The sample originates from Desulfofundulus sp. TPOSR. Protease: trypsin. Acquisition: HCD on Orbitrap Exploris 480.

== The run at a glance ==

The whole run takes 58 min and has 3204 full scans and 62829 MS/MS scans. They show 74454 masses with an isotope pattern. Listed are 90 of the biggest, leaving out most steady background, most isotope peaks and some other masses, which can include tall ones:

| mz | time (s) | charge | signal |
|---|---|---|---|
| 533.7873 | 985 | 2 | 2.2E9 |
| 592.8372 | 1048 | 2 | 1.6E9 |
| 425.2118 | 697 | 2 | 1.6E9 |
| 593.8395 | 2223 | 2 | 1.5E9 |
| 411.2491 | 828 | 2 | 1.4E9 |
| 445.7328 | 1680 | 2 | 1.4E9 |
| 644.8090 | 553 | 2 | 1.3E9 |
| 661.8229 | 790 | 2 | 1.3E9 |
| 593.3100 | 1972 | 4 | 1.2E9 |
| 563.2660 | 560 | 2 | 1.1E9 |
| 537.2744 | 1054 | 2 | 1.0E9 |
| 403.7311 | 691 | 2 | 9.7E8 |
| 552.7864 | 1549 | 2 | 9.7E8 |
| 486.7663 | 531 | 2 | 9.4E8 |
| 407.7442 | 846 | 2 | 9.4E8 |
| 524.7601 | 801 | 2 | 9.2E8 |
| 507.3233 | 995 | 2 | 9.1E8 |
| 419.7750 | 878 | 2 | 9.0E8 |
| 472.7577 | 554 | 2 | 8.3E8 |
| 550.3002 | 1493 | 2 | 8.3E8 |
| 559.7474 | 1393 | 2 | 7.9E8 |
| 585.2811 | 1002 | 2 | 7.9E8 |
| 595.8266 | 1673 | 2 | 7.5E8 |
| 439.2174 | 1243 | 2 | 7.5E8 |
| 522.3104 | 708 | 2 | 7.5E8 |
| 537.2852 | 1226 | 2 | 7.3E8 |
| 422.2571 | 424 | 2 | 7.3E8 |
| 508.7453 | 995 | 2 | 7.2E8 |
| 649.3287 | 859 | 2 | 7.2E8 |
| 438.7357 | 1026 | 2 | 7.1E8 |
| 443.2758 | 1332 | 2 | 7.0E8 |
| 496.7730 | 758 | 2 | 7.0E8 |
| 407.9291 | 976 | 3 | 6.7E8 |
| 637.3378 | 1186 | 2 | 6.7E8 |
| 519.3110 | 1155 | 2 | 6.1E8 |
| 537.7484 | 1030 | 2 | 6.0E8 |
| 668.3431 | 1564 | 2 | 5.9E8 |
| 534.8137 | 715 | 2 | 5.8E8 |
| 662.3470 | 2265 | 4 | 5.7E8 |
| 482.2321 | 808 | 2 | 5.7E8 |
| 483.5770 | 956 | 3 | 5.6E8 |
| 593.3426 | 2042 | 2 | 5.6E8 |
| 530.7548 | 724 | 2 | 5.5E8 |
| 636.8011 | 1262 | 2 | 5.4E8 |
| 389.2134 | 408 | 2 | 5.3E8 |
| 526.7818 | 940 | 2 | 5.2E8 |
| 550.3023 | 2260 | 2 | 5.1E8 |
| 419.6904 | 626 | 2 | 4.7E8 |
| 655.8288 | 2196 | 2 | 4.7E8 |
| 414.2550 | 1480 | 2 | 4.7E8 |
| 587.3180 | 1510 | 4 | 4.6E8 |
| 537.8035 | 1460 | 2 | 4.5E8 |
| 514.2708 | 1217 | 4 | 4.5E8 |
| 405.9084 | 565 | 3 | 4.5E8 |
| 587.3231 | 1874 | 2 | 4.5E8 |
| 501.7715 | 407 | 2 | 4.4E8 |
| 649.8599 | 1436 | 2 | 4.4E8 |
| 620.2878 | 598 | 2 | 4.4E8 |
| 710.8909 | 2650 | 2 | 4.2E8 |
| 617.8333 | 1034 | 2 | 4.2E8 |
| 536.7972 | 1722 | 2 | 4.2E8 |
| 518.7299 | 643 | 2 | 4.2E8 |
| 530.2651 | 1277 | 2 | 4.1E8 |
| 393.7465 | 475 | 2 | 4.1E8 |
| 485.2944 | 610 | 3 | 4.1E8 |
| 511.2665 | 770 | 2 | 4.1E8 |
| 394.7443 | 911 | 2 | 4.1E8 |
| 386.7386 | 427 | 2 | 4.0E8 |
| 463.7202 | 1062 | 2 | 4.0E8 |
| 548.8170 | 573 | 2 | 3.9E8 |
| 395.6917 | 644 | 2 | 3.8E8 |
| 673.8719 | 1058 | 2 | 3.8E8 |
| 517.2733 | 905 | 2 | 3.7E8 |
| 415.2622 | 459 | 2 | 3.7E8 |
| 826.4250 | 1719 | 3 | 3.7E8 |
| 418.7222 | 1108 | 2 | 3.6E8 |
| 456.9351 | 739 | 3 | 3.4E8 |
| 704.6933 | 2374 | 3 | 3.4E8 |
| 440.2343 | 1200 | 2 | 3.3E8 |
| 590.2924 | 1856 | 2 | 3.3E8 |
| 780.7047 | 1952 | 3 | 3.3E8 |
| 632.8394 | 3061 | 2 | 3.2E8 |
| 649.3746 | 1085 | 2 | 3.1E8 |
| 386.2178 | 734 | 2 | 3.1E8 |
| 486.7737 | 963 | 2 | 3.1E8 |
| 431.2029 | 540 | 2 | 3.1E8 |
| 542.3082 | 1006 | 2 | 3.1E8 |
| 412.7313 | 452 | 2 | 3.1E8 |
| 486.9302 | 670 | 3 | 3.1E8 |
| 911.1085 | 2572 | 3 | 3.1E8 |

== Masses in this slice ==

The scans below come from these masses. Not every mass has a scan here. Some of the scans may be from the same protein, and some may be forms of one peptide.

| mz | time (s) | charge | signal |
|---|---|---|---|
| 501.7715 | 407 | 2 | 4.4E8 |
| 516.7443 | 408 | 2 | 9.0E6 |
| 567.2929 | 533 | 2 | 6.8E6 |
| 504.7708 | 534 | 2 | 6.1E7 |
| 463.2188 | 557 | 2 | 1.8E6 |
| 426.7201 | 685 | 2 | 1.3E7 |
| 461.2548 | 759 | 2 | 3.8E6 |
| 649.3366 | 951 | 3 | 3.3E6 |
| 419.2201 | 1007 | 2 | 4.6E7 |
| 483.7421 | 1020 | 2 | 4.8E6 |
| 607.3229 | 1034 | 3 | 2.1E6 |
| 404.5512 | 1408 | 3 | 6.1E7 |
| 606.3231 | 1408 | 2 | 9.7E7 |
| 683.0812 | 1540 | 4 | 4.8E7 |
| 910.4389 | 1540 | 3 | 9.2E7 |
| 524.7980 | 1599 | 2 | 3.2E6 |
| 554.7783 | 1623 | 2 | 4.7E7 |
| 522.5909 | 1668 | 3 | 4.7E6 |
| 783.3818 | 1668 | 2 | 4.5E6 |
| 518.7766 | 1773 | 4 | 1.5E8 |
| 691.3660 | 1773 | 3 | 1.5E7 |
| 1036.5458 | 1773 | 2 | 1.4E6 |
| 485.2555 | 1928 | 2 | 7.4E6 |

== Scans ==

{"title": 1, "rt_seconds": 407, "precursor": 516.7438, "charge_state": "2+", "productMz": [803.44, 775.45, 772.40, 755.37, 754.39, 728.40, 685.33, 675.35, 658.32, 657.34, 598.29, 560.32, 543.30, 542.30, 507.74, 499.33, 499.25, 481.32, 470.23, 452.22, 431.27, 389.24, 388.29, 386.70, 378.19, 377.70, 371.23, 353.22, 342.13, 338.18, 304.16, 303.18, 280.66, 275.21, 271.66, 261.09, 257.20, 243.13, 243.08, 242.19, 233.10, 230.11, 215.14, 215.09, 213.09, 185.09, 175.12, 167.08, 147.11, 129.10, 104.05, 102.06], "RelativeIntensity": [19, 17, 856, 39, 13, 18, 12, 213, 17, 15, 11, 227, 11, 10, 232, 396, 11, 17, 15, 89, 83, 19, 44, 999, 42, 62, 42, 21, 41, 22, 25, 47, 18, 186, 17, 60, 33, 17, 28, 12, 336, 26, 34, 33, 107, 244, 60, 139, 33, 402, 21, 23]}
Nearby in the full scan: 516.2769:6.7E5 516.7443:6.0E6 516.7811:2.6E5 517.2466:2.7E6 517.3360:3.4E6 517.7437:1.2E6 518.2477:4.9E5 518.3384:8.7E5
Assigned peaks: 175.12 [y1], 303.18 [y2], 431.27 [y3], 560.32 [y4], 280.66 [y4++], 675.35 [y5], 338.18 [y5++], 772.40 [y6], 386.70 [y6++], 452.22 [y7++], 261.09 [b2], 542.30 [y4-H2O], 271.66 [y4-H2O++], 657.34 [y5-H2O], 658.32 [y5-NH3], 754.39 [y6-H2O], 755.37 [y6-NH3], 377.70 [y6-H2O++], 378.19 [y6-NH3++], 243.08 [b2-H2O], 102.06 [a1], 233.10 [a2], 507.74 [p-H2O++], 185.09 [internal PD-CO], 213.09 [internal PD], 342.13 [internal PDE], 470.23 [internal PDEK], 598.29 [internal PDEKQ], 104.05 [Imm-M]
Hits:
1. EMPDEKQR 99%
From: Adenylylsulfate reductase subunit A (SAMN02745219_03058, A0A1M6L506, Desulfofundulus thermosubterraneus)

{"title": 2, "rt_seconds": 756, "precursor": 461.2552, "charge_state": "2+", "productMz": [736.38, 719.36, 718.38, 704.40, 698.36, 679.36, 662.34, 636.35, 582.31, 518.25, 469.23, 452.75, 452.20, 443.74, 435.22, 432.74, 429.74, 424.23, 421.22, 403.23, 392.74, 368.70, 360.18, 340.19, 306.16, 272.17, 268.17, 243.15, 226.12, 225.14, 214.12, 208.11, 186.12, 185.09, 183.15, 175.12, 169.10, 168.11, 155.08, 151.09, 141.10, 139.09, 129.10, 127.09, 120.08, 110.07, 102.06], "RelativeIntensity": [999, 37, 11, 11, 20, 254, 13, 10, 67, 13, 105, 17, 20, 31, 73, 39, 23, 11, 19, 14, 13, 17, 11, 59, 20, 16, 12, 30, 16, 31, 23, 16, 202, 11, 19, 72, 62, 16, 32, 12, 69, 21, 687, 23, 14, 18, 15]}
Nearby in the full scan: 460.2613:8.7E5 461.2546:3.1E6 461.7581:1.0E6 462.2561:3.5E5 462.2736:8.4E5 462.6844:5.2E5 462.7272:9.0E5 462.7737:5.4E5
Assigned peaks: 175.12 [y1], 306.16 [y2], 469.23 [y3], 582.31 [y4], 679.36 [y5], 340.19 [y5++], 736.38 [y6], 368.70 [y6++], 432.74 [y7++], 186.12 [b2], 243.15 [b3], 452.20 [y3-NH3], 662.34 [y5-NH3], 719.36 [y6-NH3], 360.18 [y6-NH3++], 424.23 [y7-NH3++], 168.11 [b2-H2O], 169.10 [b2-NH3], 225.14 [b3-H2O], 226.12 [b3-NH3], 127.09 [internal GP-CO], 155.08 [internal GP], 268.17 [internal GPI]
Hits:
1. GKGPIYMR 99%
From: Adenylylsulfate reductase subunit A (SAMN02745219_03058, A0A1M6L506, Desulfofundulus thermosubterraneus)

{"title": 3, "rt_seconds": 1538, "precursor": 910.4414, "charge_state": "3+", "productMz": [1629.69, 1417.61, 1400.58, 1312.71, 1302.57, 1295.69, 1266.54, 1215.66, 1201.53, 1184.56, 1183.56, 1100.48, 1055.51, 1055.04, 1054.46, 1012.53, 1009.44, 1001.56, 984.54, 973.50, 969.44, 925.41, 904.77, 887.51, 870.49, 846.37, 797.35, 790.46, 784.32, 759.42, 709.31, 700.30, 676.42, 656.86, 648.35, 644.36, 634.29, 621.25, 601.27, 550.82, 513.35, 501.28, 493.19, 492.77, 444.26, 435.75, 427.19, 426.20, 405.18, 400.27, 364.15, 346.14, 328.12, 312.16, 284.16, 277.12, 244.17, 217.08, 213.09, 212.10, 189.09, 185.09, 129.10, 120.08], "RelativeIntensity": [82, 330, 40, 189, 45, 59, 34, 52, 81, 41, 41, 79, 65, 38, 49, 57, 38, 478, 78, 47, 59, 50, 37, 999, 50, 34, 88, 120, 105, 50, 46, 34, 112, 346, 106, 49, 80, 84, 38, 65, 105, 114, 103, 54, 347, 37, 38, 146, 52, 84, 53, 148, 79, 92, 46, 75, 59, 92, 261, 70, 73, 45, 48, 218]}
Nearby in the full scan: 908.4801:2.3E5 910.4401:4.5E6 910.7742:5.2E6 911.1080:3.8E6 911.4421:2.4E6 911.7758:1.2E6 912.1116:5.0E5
Assigned peaks: 244.17 [y2], 400.27 [y3], 513.35 [y4], 676.42 [y5], 790.46 [y6], 887.51 [y7], 444.26 [y7++], 1001.56 [y8], 501.28 [y8++], 550.82 [y9++], 1215.66 [y10], 1312.71 [y11], 656.86 [y11++], 973.50 [y17++], 1055.04 [y18++], 217.08 [b2], 364.15 [b3], 493.19 [b4], 621.25 [b5], 784.32 [b6], 969.44 [b8], 1100.48 [b9], 1201.53 [b10], 601.27 [b10++], 1302.57 [b11], 1417.61 [b12], 709.31 [b12++], 1629.69 [b14], 129.10 [y1-H2O], 870.49 [y7-NH3], 435.75 [y7-NH3++], 984.54 [y8-NH3], 492.77 [y8-NH3++], 1295.69 [y11-NH3], 648.35 [y11-NH3++], 346.14 [b3-H2O], 1400.58 [b12-NH3], 700.30 [b12-H2O++], 189.09 [a2], 904.77 [p-NH3+++], 185.09 [internal DP-CO], 212.10 [internal NP], 213.09 [internal DP], 277.12 [internal FE], 312.16 [internal PDV], 328.12 [internal DPD], 405.18 [internal FEQ], 426.20 [internal PDVN], 644.36 [internal PNYIR], 120.08 [Imm-F]
Hits:
1. DTFEQYKGMTTDPDVNPNYIRPK 99%
From: Adenylylsulfate reductase subunit A (SAMN02745219_03058, A0A1M6L506, Desulfofundulus thermosubterraneus)

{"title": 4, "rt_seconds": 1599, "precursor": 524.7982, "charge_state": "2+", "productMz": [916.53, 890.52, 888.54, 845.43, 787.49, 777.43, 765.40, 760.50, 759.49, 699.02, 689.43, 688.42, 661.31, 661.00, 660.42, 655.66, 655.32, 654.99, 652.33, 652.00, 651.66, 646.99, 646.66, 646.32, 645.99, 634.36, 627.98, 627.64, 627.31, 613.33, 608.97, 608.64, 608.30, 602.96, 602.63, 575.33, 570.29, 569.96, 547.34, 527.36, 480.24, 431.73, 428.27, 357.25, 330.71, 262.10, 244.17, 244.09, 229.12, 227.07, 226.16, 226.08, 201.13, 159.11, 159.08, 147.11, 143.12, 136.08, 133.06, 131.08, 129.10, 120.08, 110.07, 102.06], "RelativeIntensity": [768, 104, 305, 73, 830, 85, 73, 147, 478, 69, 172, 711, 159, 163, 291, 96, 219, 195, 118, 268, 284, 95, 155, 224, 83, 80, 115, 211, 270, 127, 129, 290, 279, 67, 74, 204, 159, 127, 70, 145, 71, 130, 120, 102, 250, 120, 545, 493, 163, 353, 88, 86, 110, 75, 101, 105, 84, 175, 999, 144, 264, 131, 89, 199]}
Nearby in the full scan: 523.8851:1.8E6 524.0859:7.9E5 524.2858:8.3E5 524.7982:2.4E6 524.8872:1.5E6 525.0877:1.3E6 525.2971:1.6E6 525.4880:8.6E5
Assigned peaks: 133.06 [y1], 262.10 [y2], 777.43 [y6], 890.52 [y7], 159.08 [b2], 428.27 [b4], 575.33 [b5], 688.42 [b6], 787.49 [b7], 916.53 [b8], 244.09 [y2-H2O], 131.08 [a2], 244.17 [a3], 547.34 [a5], 660.42 [a6], 759.49 [a7], 888.54 [a8], 102.06 [Imm-E], 120.08 [Imm-F]
Hits:
1. SAIRFIVEN 99%
From: Adenylylsulfate reductase subunit A (SAMN02745219_03058, A0A1M6L506, Desulfofundulus thermosubterraneus)

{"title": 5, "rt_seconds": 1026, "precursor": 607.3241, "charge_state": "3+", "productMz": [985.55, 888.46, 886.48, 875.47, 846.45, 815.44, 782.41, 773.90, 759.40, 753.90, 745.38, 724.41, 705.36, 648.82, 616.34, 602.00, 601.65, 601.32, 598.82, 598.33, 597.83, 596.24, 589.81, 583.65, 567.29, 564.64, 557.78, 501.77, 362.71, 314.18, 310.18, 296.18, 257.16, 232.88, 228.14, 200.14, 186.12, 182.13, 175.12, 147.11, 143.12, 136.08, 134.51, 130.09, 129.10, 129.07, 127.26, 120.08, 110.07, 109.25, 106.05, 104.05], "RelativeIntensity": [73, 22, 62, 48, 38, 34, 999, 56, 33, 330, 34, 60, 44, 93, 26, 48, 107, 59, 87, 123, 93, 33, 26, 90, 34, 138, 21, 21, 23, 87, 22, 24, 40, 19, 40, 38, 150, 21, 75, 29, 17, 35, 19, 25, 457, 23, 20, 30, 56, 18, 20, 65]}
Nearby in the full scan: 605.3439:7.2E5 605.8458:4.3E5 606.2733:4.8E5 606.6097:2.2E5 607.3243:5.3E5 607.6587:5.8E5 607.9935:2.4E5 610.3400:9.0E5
Assigned peaks: 175.12 [y1], 616.34 [y5], 745.38 [y6], 846.45 [y7], 501.77 [y8++], 567.29 [y9++], 648.82 [y10++], 705.36 [y11++], 753.90 [y12++], 782.41 [y13++], 564.64 [y14+++], 583.65 [y15+++], 129.07 [b2], 257.16 [b3], 314.18 [b4], 759.40 [b14++], 598.33 [y5-H2O], 773.90 [y13-NH3++], 120.08 [b3-H2O++], 296.18 [b4-H2O], 601.32 [p-H2O+++], 601.65 [p-NH3+++], 186.12 [internal GK], 104.05 [Imm-M], 136.08 [Imm-Y]
Hits:
1. AGKGPIYMRTEEAIQR 99%
From: Adenylylsulfate reductase subunit A (SAMN02745219_03058, A0A1M6L506, Desulfofundulus thermosubterraneus)

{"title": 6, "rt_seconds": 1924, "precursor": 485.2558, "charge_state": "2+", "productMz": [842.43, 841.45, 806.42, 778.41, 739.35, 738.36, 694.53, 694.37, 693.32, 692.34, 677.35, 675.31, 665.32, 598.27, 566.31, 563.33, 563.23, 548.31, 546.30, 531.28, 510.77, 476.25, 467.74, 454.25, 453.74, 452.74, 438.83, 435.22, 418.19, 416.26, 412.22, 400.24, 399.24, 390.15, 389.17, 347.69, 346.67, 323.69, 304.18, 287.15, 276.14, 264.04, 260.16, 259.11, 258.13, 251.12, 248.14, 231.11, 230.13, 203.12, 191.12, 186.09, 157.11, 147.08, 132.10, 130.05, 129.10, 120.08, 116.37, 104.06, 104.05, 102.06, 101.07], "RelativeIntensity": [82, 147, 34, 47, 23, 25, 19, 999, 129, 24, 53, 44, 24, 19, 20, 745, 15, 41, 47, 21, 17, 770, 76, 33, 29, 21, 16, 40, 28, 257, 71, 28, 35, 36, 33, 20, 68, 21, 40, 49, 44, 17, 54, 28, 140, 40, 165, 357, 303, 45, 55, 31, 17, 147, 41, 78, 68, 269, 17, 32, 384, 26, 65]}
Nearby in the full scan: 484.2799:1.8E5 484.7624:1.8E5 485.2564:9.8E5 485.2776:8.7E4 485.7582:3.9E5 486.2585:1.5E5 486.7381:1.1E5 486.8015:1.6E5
Assigned peaks: 147.08 [y1], 260.16 [y2], 416.26 [y3], 563.33 [y4], 694.37 [y5], 347.69 [y5++], 841.45 [y6], 276.14 [b2], 412.22 [b6++], 130.05 [y1-NH3], 399.24 [y3-NH3], 546.30 [y4-NH3], 677.35 [y5-NH3], 258.13 [b2-H2O], 259.11 [b2-NH3], 389.17 [b3-H2O], 390.15 [b3-NH3], 692.34 [b5-H2O], 693.32 [b5-NH3], 346.67 [b5-H2O++], 806.42 [b6-NH3], 101.07 [a1], 248.14 [a2], 476.25 [p-H2O++], 304.18 [internal FR], 435.22 [internal MFR], 548.31 [internal MFRL], 104.05 [Imm-M], 120.08 [Imm-F]
Hits:
1. QFMFRLQ 99%
From: Adenylylsulfate reductase subunit A (SAMN02745219_03058, A0A1M6L506, Desulfofundulus thermosubterraneus)

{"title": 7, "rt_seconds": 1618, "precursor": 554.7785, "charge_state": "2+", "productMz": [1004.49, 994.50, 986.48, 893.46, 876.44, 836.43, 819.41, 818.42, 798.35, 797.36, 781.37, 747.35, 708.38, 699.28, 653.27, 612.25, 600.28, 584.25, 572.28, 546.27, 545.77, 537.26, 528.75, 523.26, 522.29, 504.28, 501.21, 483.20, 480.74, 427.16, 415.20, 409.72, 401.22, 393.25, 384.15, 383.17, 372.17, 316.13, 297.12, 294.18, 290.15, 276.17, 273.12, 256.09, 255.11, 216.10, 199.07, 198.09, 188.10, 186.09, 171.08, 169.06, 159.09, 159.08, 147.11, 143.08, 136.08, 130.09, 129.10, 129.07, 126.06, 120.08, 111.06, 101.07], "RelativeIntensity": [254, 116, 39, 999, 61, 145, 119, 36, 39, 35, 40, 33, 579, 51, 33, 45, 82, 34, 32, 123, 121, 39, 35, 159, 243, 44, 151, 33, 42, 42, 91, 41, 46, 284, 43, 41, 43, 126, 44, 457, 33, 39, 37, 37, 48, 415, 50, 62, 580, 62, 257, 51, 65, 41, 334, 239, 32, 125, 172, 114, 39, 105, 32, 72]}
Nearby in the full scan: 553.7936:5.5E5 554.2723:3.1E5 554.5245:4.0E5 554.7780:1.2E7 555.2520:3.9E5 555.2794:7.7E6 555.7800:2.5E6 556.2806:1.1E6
Assigned peaks: 147.11 [y1], 294.18 [y2], 393.25 [y3], 522.29 [y4], 708.38 [y5], 836.43 [y6], 893.46 [y7], 994.50 [y8], 216.10 [b2], 273.12 [b3], 129.10 [y1-H2O], 130.09 [y1-NH3], 276.17 [y2-H2O], 504.28 [y4-H2O], 818.42 [y6-H2O], 819.41 [y6-NH3], 409.72 [y6-H2O++], 876.44 [y7-NH3], 198.09 [b2-H2O], 199.07 [b2-NH3], 255.11 [b3-H2O], 256.09 [b3-NH3], 383.17 [b4-H2O], 384.15 [b4-NH3], 699.28 [b6-NH3], 797.36 [b7-H2O], 798.35 [b7-NH3], 188.10 [a2], 545.77 [p-H2O++], 159.08 [internal TG], 186.09 [internal GQ], 316.13 [internal WE], 372.17 [internal GQW], 415.20 [internal WEV], 501.21 [internal GQWE], 101.07 [Imm-Q], 120.08 [Imm-F], 159.09 [Imm-W], 546.27 [p-H2O++ isotope]
Hits:
1. NTGQWEVFK 99%
From: Adenylylsulfate reductase subunit A (SAMN02745219_03058, A0A1M6L506, Desulfofundulus thermosubterraneus)

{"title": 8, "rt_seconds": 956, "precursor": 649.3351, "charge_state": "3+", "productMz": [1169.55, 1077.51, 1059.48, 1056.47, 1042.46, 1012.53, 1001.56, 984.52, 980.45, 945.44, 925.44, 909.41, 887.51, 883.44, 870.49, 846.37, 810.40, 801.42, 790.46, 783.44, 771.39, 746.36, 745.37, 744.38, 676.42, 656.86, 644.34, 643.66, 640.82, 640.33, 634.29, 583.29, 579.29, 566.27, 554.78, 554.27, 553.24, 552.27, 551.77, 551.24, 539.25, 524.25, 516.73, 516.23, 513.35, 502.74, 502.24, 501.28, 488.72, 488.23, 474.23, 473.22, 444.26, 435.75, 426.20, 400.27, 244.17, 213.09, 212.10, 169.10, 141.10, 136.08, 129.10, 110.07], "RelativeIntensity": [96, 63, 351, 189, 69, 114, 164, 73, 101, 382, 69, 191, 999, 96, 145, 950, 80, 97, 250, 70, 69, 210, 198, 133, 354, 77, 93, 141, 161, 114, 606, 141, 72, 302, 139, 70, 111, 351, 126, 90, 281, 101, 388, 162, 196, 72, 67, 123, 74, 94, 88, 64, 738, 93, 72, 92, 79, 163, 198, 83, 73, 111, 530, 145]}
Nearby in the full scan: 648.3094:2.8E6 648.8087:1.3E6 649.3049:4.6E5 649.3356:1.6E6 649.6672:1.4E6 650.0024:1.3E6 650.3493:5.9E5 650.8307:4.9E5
Compared with scan 3, the neutral mass is about 783.32 Da lighter. The peaks in common include that scan's y4, y5, y6, y7, y7++, y8, y8++ and y11++. Shifted by that mass: that scan's b12 to 634.29 (b6 here), b14 to 846.37 (b8 here).
Assigned peaks: 244.17 [y2], 400.27 [y3], 513.35 [y4], 676.42 [y5], 790.46 [y6], 887.51 [y7], 444.26 [y7++], 1001.56 [y8], 501.28 [y8++], 656.86 [y11++], 634.29 [b6], 846.37 [b8], 945.44 [b9], 473.22 [b9++], 1059.48 [b10], 129.10 [y1-H2O], 870.49 [y7-NH3], 435.75 [y7-NH3++], 984.52 [y8-NH3], 169.10 [b2-NH3], 502.24 [b5-NH3], 1042.46 [b10-NH3], 643.66 [p-NH3+++], 212.10 [internal NP], 213.09 [internal DP], 426.20 [internal PDVN], 136.08 [Imm-Y]
Hits:
1. KGMTTDPDVNPNYIRPK 99%
From: Adenylylsulfate reductase subunit A (SAMN02745219_03058, A0A1M6L506, Desulfofundulus thermosubterraneus)

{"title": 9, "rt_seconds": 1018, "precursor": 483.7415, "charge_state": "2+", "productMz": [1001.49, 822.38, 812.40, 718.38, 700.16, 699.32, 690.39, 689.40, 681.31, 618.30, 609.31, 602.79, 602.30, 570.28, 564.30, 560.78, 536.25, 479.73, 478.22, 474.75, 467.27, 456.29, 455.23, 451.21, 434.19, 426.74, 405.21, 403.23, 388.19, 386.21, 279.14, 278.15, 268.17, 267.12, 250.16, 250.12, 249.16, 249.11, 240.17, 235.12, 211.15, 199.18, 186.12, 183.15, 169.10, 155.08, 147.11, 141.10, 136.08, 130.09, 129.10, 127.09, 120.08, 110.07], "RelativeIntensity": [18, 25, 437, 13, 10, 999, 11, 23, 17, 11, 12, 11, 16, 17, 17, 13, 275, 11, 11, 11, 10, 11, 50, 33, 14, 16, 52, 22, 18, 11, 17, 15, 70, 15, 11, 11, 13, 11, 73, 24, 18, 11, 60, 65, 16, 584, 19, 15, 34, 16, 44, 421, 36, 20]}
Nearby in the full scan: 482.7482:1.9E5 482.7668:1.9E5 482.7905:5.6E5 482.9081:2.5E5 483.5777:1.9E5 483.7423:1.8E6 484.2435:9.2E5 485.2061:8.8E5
Assigned peaks: 249.11 [y2], 405.21 [y3], 536.25 [y4], 699.32 [y5], 812.40 [y6], 455.23 [y7++], 155.08 [b2], 268.17 [b3], 718.38 [b6], 388.19 [y3-NH3], 681.31 [y5-H2O], 250.16 [b3-H2O], 127.09 [a2], 240.17 [a3], 183.15 [internal PI-CO], 211.15 [internal PI], 451.21 [internal YMR], 564.30 [internal IYMR], 136.08 [Imm-Y]
Hits:
1. GPIYMRTE 99%
From: Adenylylsulfate reductase subunit A (SAMN02745219_03058, A0A1M6L506, Desulfofundulus thermosubterraneus)

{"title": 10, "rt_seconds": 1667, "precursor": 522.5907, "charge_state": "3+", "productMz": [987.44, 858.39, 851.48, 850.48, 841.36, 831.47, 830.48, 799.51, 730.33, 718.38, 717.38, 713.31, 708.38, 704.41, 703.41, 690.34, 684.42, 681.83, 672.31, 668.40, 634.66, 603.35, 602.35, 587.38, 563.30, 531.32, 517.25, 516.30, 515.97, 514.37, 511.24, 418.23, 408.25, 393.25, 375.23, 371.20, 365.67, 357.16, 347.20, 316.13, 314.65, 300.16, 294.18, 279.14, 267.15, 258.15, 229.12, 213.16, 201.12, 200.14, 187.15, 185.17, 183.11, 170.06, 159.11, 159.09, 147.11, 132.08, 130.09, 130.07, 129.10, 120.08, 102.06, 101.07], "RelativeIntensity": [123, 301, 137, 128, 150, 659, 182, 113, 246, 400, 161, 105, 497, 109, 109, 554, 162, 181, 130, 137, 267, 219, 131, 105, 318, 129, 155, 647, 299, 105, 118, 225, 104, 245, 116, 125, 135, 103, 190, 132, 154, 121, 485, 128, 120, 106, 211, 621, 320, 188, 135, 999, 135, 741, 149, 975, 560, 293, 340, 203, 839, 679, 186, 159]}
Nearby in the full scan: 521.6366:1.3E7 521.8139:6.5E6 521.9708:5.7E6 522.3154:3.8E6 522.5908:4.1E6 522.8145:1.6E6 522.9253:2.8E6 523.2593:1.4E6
Relative to scan 7, this peptide measures about 457.21 Da heavier. The peaks in common include scan 7's y1, y2, y3 and y5. Moved by the same mass: that scan's b3 to 730.33 (b6 here).
Assigned peaks: 147.11 [y1], 294.18 [y2], 393.25 [y3], 708.38 [y5], 690.34 [y11++], 730.33 [b6], 365.67 [b6++], 858.39 [b7], 129.10 [y1-H2O], 130.09 [y1-NH3], 681.83 [y11-NH3++], 713.31 [b6-NH3], 357.16 [b6-NH3++], 841.36 [b7-NH3], 101.07 [Imm-Q], 102.06 [Imm-E], 120.08 [Imm-F], 159.09 [Imm-W]
Hits:
1. WDRNTGQWEVFK 99%
From: Adenylylsulfate reductase subunit A (SAMN02745219_03058, A0A1M6L506, Desulfofundulus thermosubterraneus)

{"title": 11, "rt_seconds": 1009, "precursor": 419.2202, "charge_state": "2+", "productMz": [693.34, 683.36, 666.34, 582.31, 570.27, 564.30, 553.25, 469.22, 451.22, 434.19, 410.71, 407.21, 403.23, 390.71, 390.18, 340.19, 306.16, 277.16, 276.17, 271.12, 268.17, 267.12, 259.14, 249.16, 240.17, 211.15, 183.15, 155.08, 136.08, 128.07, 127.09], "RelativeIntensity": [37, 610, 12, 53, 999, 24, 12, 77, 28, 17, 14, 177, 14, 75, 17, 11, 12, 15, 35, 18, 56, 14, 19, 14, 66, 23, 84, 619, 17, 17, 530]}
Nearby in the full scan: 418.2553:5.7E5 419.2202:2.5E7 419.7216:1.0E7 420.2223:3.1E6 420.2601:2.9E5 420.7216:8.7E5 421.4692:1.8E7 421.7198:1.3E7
Compared with scan 9, the neutral mass is about 129.04 Da lighter. The peaks in common include that scan's b2 and b3. Moved by the same mass, divided by the ion's charge: that scan's y3 to 276.17 (y2 here), y4 to 407.21 (y3 here), y5 to 570.27 (y4 here), y6 to 683.36 (y5 here), y7++ to 390.71 (y6++ here).
Assigned peaks: 276.17 [y2], 407.21 [y3], 570.27 [y4], 683.36 [y5], 390.71 [y6++], 155.08 [b2], 268.17 [b3], 259.14 [y2-NH3], 390.18 [y3-NH3], 553.25 [y4-NH3], 127.09 [a2], 240.17 [a3], 410.71 [p-NH3++], 183.15 [internal PI-CO], 211.15 [internal PI], 249.16 [internal IY-CO], 277.16 [internal IY], 451.22 [internal YMR], 564.30 [internal IYMR], 136.08 [Imm-Y]
Hits:
1. GPIYMRT 99%
From: Adenylylsulfate reductase subunit A (SAMN02745219_03058, A0A1M6L506, Desulfofundulus thermosubterraneus)

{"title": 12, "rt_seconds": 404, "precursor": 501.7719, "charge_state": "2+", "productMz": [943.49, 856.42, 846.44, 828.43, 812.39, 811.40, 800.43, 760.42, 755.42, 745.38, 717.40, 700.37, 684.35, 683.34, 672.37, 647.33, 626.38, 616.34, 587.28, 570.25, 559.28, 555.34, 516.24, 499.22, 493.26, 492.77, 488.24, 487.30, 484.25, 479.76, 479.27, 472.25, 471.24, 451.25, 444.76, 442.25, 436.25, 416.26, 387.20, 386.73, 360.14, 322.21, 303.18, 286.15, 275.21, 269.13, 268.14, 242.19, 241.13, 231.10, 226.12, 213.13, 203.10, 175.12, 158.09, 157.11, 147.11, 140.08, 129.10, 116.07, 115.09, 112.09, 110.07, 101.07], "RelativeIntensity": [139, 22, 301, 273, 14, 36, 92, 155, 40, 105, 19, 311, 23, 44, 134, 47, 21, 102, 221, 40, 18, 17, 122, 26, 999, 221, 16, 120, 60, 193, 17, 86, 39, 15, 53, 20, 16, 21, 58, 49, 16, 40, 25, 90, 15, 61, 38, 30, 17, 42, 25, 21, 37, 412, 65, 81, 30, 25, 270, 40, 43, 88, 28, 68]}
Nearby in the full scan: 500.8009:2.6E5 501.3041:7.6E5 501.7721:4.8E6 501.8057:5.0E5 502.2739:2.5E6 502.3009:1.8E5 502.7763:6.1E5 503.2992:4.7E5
Against scan 5, this peptide measures about 817.42 Da lighter. The peaks in common include that scan's y1, y5, y6 and y7.
Assigned peaks: 175.12 [y1], 303.18 [y2], 416.26 [y3], 487.30 [y4], 616.34 [y5], 745.38 [y6], 846.44 [y7], 387.20 [b3], 516.24 [b4], 587.28 [b5], 700.37 [b6], 828.43 [b7], 157.11 [y1-H2O], 158.09 [y1-NH3], 286.15 [y2-NH3], 241.13 [b2-NH3], 499.22 [b4-NH3], 570.25 [b5-NH3], 683.34 [b6-NH3], 811.40 [b7-NH3], 559.28 [a5], 672.37 [a6], 800.43 [a7], 492.77 [p-H2O++], 493.26 [p-NH3++], 203.10 [internal TE-CO], 231.10 [internal TE], 360.14 [internal TEE], 101.07 [Imm-Q], 112.09 [Imm-R-NH3]
Hits:
1. RTEEAIQR 99%
From: Adenylylsulfate reductase subunit A (SAMN02745219_03058, A0A1M6L506, Desulfofundulus thermosubterraneus)

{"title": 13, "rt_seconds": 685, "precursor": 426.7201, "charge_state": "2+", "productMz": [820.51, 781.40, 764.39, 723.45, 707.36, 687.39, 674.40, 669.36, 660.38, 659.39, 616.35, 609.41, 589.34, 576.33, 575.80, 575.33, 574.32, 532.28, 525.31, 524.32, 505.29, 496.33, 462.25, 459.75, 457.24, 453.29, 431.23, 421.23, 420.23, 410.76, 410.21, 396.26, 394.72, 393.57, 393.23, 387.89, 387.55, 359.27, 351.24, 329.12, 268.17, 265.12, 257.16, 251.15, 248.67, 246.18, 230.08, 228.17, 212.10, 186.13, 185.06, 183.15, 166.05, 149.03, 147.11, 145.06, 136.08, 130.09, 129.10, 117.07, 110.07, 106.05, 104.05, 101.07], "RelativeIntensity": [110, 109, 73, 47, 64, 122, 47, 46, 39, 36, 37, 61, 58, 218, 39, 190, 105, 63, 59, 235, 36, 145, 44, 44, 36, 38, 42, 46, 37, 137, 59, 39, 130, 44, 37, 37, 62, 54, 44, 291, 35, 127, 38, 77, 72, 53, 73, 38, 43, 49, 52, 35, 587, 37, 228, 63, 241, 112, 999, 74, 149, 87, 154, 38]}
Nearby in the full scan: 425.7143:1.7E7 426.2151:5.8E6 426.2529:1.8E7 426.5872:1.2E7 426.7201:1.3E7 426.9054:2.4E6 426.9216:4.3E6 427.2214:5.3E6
Assigned peaks: 166.05 [y1], 329.12 [y2], 781.40 [y7], 257.16 [b3], 524.32 [b6], 687.39 [b7], 265.12 [y2-CH4SO], 532.28 [y5-CH4SO], 101.07 [a2], 496.33 [a6], 659.39 [a7], 394.72 [p-CH4SO++], 268.17 [internal GPI], 396.26 [internal KGPI], 431.23 [internal GPIY], 104.05 [Imm-M], 136.08 [Imm-Y]
Hits:
1. AGKGPIYM[Oxidation] 95%
From: Adenylylsulfate reductase subunit A (SAMN02745219_03058, A0A1M6L506, Desulfofundulus thermosubterraneus)

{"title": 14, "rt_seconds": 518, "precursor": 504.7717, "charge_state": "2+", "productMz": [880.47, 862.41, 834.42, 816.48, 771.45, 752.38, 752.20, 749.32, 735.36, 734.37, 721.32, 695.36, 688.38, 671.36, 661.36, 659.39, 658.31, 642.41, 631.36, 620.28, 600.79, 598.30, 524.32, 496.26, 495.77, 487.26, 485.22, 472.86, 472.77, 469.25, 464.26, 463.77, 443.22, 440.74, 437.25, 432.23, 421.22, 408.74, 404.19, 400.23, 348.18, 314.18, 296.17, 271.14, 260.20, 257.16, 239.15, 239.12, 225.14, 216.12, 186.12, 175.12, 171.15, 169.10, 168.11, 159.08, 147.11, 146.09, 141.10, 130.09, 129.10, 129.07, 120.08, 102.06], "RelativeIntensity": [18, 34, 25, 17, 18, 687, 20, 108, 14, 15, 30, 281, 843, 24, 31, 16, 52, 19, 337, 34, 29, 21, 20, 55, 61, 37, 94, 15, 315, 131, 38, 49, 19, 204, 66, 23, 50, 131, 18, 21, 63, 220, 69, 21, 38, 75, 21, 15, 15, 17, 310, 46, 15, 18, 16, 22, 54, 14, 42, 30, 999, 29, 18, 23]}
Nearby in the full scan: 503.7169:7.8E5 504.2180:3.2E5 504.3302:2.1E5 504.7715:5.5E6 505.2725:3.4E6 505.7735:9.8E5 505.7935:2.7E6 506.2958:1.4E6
Against scan 13, this peptide measures about 156.10 Da heavier. Recurring here: that scan's b3 and b6. Moved by the same mass: scan 13's y2 to 485.22 (y3 here).
Assigned peaks: 175.12 [y1], 485.22 [y3], 598.30 [y4], 695.36 [y5], 348.18 [y5++], 752.38 [y6], 880.47 [y7], 440.74 [y7++], 469.25 [y8++], 129.07 [b2], 257.16 [b3], 314.18 [b4], 524.32 [b6], 834.42 [b8], 421.22 [y3-CH4SO], 631.36 [y5-CH4SO], 688.38 [y6-CH4SO], 816.48 [y7-CH4SO], 408.74 [y7-CH4SO++], 432.23 [y7-NH3++], 437.25 [y8-CH4SO++], 239.15 [b3-H2O], 296.17 [b4-H2O], 472.77 [p-CH4SO++], 495.77 [p-H2O++], 496.26 [p-NH3++]
Hits:
1. AGKGPIYM[Oxidation]R 99%
From: Adenylylsulfate reductase subunit A (SAMN02745219_03058, A0A1M6L506, Desulfofundulus thermosubterraneus)

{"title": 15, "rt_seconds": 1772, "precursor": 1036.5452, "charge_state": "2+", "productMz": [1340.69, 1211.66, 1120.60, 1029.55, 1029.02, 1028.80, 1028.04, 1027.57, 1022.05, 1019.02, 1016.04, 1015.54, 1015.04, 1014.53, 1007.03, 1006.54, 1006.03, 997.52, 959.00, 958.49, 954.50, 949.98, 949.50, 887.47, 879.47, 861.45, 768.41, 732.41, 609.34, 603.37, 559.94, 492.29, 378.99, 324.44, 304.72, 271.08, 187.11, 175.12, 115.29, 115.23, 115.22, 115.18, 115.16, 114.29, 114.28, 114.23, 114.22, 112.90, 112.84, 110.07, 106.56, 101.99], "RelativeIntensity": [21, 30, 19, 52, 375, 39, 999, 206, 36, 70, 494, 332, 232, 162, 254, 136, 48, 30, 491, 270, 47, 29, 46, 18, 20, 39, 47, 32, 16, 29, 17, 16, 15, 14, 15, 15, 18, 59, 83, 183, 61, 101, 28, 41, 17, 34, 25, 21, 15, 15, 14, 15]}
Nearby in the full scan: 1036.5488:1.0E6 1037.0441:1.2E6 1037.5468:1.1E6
Assigned peaks: 175.12 [y1], 768.41 [y6], 954.50 [y7], 1211.66 [y9], 1340.69 [y10], 187.11 [b2], 603.37 [b5], 732.41 [b6], 861.45 [b7], 949.50 [b15++], 1028.04 [p-NH3++]
Hits:
1. SVLFREETRWPGYYIR 90%
From: Adenylylsulfate reductase subunit A (SAMN02745219_03058, A0A1M6L506, Desulfofundulus thermosubterraneus)

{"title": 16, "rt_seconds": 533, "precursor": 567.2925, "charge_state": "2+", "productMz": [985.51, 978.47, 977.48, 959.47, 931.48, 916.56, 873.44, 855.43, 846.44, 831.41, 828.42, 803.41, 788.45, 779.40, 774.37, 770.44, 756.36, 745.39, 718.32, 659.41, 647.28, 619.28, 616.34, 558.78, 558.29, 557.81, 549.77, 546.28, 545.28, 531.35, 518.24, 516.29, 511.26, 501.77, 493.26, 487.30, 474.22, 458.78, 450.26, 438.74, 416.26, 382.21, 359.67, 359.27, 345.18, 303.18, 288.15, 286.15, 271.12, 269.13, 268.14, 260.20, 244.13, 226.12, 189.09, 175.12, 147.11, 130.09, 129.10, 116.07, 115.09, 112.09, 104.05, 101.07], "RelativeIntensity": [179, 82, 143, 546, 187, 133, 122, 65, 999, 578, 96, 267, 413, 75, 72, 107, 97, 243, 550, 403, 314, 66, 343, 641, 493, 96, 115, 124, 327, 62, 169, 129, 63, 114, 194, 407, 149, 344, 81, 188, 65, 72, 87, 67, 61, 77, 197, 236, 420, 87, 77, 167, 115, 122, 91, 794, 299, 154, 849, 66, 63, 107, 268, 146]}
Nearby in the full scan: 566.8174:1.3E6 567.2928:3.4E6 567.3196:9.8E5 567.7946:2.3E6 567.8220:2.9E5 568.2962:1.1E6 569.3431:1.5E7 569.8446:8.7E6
Against scan 12, this peptide measures about 131.04 Da heavier. Shared peaks include scan 12's y1, y2, y3, y4, y5, y6 and y7. Moved by the same mass: scan 12's b3 to 518.24 (b4 here), b4 to 647.28 (b5 here), b5 to 718.32 (b6 here), b6 to 831.41 (b7 here), b7 to 959.47 (b8 here).
Assigned peaks: 175.12 [y1], 303.18 [y2], 416.26 [y3], 487.30 [y4], 616.34 [y5], 745.39 [y6], 846.44 [y7], 501.77 [y8++], 288.15 [b2], 518.24 [b4], 647.28 [b5], 718.32 [b6], 359.67 [b6++], 831.41 [b7], 959.47 [b8], 286.15 [y2-NH3], 828.42 [y7-H2O], 985.51 [y8-NH3], 493.26 [y8-NH3++], 271.12 [b2-NH3], 803.41 [a7], 931.48 [a8], 558.29 [p-H2O++], 558.78 [p-NH3++], 101.07 [Imm-Q], 104.05 [Imm-M], 112.09 [Imm-R-NH3]
Hits:
1. MRTEEAIQR 99%
From: Adenylylsulfate reductase subunit A (SAMN02745219_03058, A0A1M6L506, Desulfofundulus thermosubterraneus)

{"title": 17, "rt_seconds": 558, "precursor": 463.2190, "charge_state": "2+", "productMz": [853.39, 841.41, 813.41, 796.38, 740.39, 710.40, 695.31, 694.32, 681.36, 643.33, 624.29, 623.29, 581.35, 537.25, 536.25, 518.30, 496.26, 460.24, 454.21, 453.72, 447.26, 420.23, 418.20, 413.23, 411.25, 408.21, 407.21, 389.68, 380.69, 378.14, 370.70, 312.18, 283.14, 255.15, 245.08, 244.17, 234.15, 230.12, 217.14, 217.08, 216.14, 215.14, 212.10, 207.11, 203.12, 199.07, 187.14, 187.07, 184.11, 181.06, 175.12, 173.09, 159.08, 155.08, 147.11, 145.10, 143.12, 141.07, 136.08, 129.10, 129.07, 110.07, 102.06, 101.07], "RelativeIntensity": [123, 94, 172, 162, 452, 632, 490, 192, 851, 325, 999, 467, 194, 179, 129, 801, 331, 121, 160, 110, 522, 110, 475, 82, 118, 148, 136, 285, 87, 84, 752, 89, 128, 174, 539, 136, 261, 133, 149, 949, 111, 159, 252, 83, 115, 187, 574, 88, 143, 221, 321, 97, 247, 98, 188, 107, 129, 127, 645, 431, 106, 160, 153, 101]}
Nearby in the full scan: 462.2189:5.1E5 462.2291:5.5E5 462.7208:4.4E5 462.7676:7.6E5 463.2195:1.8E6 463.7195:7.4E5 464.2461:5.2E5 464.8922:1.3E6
Assigned peaks: 147.11 [y1], 234.15 [y2], 447.26 [y5], 518.30 [y6], 681.36 [y7], 245.08 [b2], 129.10 [y1-H2O], 216.14 [y2-H2O], 217.08 [a2], 454.21 [p-H2O++], 102.06 [Imm-E], 136.08 [Imm-Y]
Hits:
1. DEYAGGVSK 99%
From: Adenylylsulfate reductase subunit A (SAMN02745219_03058, A0A1M6L506, Desulfofundulus thermosubterraneus)

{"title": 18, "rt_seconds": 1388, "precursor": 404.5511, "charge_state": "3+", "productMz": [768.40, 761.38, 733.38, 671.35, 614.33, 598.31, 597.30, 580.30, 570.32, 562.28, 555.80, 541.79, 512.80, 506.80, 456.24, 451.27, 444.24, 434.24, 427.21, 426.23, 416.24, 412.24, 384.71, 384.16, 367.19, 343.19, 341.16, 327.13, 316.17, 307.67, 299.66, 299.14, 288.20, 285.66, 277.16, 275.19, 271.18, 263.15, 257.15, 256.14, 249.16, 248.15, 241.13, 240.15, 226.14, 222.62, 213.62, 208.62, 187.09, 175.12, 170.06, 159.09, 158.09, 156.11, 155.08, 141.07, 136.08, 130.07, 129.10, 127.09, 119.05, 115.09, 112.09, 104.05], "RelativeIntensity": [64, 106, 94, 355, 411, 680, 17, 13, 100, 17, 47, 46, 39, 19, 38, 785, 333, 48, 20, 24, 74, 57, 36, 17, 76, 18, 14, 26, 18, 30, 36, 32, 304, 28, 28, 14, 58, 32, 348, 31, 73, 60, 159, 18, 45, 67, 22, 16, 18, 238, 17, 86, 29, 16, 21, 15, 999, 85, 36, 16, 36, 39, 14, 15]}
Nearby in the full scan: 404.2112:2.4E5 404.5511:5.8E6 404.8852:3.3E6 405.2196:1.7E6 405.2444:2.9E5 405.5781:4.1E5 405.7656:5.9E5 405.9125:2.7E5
Assigned peaks: 175.12 [y1], 288.20 [y2], 451.27 [y3], 226.14 [y3++], 614.33 [y4], 307.67 [y4++], 671.35 [y5], 768.40 [y6], 384.71 [y6++], 555.80 [y8++], 444.24 [b3], 222.62 [b3++], 598.31 [b5], 299.66 [b5++], 761.38 [b6], 158.09 [y1-NH3], 271.18 [y2-NH3], 434.24 [y3-NH3], 597.30 [y4-NH3], 240.15 [b2-H2O], 241.13 [b2-NH3], 426.23 [b3-H2O], 427.21 [b3-NH3], 213.62 [b3-H2O++], 580.30 [b5-H2O], 416.24 [a3], 570.32 [a5], 733.38 [a6], 127.09 [internal PG-CO], 155.08 [internal PG], 249.16 [internal YI-CO], 277.16 [internal YI], 299.14 [internal YY-CO], 327.13 [internal YY], 341.16 [internal WPG], 343.19 [internal RW], 384.16 [internal GYY], 112.09 [Imm-R-NH3], 136.08 [Imm-Y], 159.09 [Imm-W]
Hits:
1. TRWPGYYIR 99%
From: Adenylylsulfate reductase subunit A (SAMN02745219_03058, A0A1M6L506, Desulfofundulus thermosubterraneus)

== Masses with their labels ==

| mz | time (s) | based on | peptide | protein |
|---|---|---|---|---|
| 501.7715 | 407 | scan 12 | RTEEAIQR | Adenylylsulfate reductase subunit A (A0A1M6L506) |
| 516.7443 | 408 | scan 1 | EMPDEKQR | Adenylylsulfate reductase subunit A (A0A1M6L506) |
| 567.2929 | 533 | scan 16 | MRTEEAIQR | Adenylylsulfate reductase subunit A (A0A1M6L506) |
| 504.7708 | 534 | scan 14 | AGKGPIYM[Oxidation]R | Adenylylsulfate reductase subunit A (A0A1M6L506) |
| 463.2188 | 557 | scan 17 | DEYAGGVSK | Adenylylsulfate reductase subunit A (A0A1M6L506) |
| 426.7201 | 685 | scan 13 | AGKGPIYM[Oxidation] | Adenylylsulfate reductase subunit A (A0A1M6L506) |
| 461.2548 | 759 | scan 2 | GKGPIYMR | Adenylylsulfate reductase subunit A (A0A1M6L506) |
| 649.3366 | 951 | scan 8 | KGMTTDPDVNPNYIRPK | Adenylylsulfate reductase subunit A (A0A1M6L506) |
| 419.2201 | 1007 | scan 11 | GPIYMRT | Adenylylsulfate reductase subunit A (A0A1M6L506) |
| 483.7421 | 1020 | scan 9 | GPIYMRTE | Adenylylsulfate reductase subunit A (A0A1M6L506) |
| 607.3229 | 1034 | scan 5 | AGKGPIYMRTEEAIQR | Adenylylsulfate reductase subunit A (A0A1M6L506) |
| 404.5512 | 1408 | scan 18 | TRWPGYYIR | Adenylylsulfate reductase subunit A (A0A1M6L506) |
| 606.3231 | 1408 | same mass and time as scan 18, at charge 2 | TRWPGYYIR | Adenylylsulfate reductase subunit A (A0A1M6L506) |
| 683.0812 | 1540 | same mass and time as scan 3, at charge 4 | DTFEQYKGMTTDPDVNPNYIRPK | Adenylylsulfate reductase subunit A (A0A1M6L506) |
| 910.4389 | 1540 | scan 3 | DTFEQYKGMTTDPDVNPNYIRPK | Adenylylsulfate reductase subunit A (A0A1M6L506) |
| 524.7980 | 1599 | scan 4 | SAIRFIVEN | Adenylylsulfate reductase subunit A (A0A1M6L506) |
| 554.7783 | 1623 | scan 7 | NTGQWEVFK | Adenylylsulfate reductase subunit A (A0A1M6L506) |
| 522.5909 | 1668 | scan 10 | WDRNTGQWEVFK | Adenylylsulfate reductase subunit A (A0A1M6L506) |
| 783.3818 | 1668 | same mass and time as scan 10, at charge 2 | WDRNTGQWEVFK | Adenylylsulfate reductase subunit A (A0A1M6L506) |
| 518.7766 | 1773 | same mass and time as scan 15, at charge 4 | SVLFREETRWPGYYIR | Adenylylsulfate reductase subunit A (A0A1M6L506) |
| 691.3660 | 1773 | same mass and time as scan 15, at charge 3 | SVLFREETRWPGYYIR | Adenylylsulfate reductase subunit A (A0A1M6L506) |
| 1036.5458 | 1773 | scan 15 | SVLFREETRWPGYYIR | Adenylylsulfate reductase subunit A (A0A1M6L506) |
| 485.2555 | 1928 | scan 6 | QFMFRLQ | Adenylylsulfate reductase subunit A (A0A1M6L506) |

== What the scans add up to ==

- Scans 1, 2, 3, 4, 5, 6, 7, 8, 9, 10, 11, 12, 13, 14, 15, 16, 17 and 18: 18 peptides of Adenylylsulfate reductase subunit A (SAMN02745219_03058, A0A1M6L506, Desulfofundulus thermosubterraneus). These scans cover residues 312-327, 331-338, 449-457, 480-509, 513-521, 574-589 and 608-619 of its 627 residues.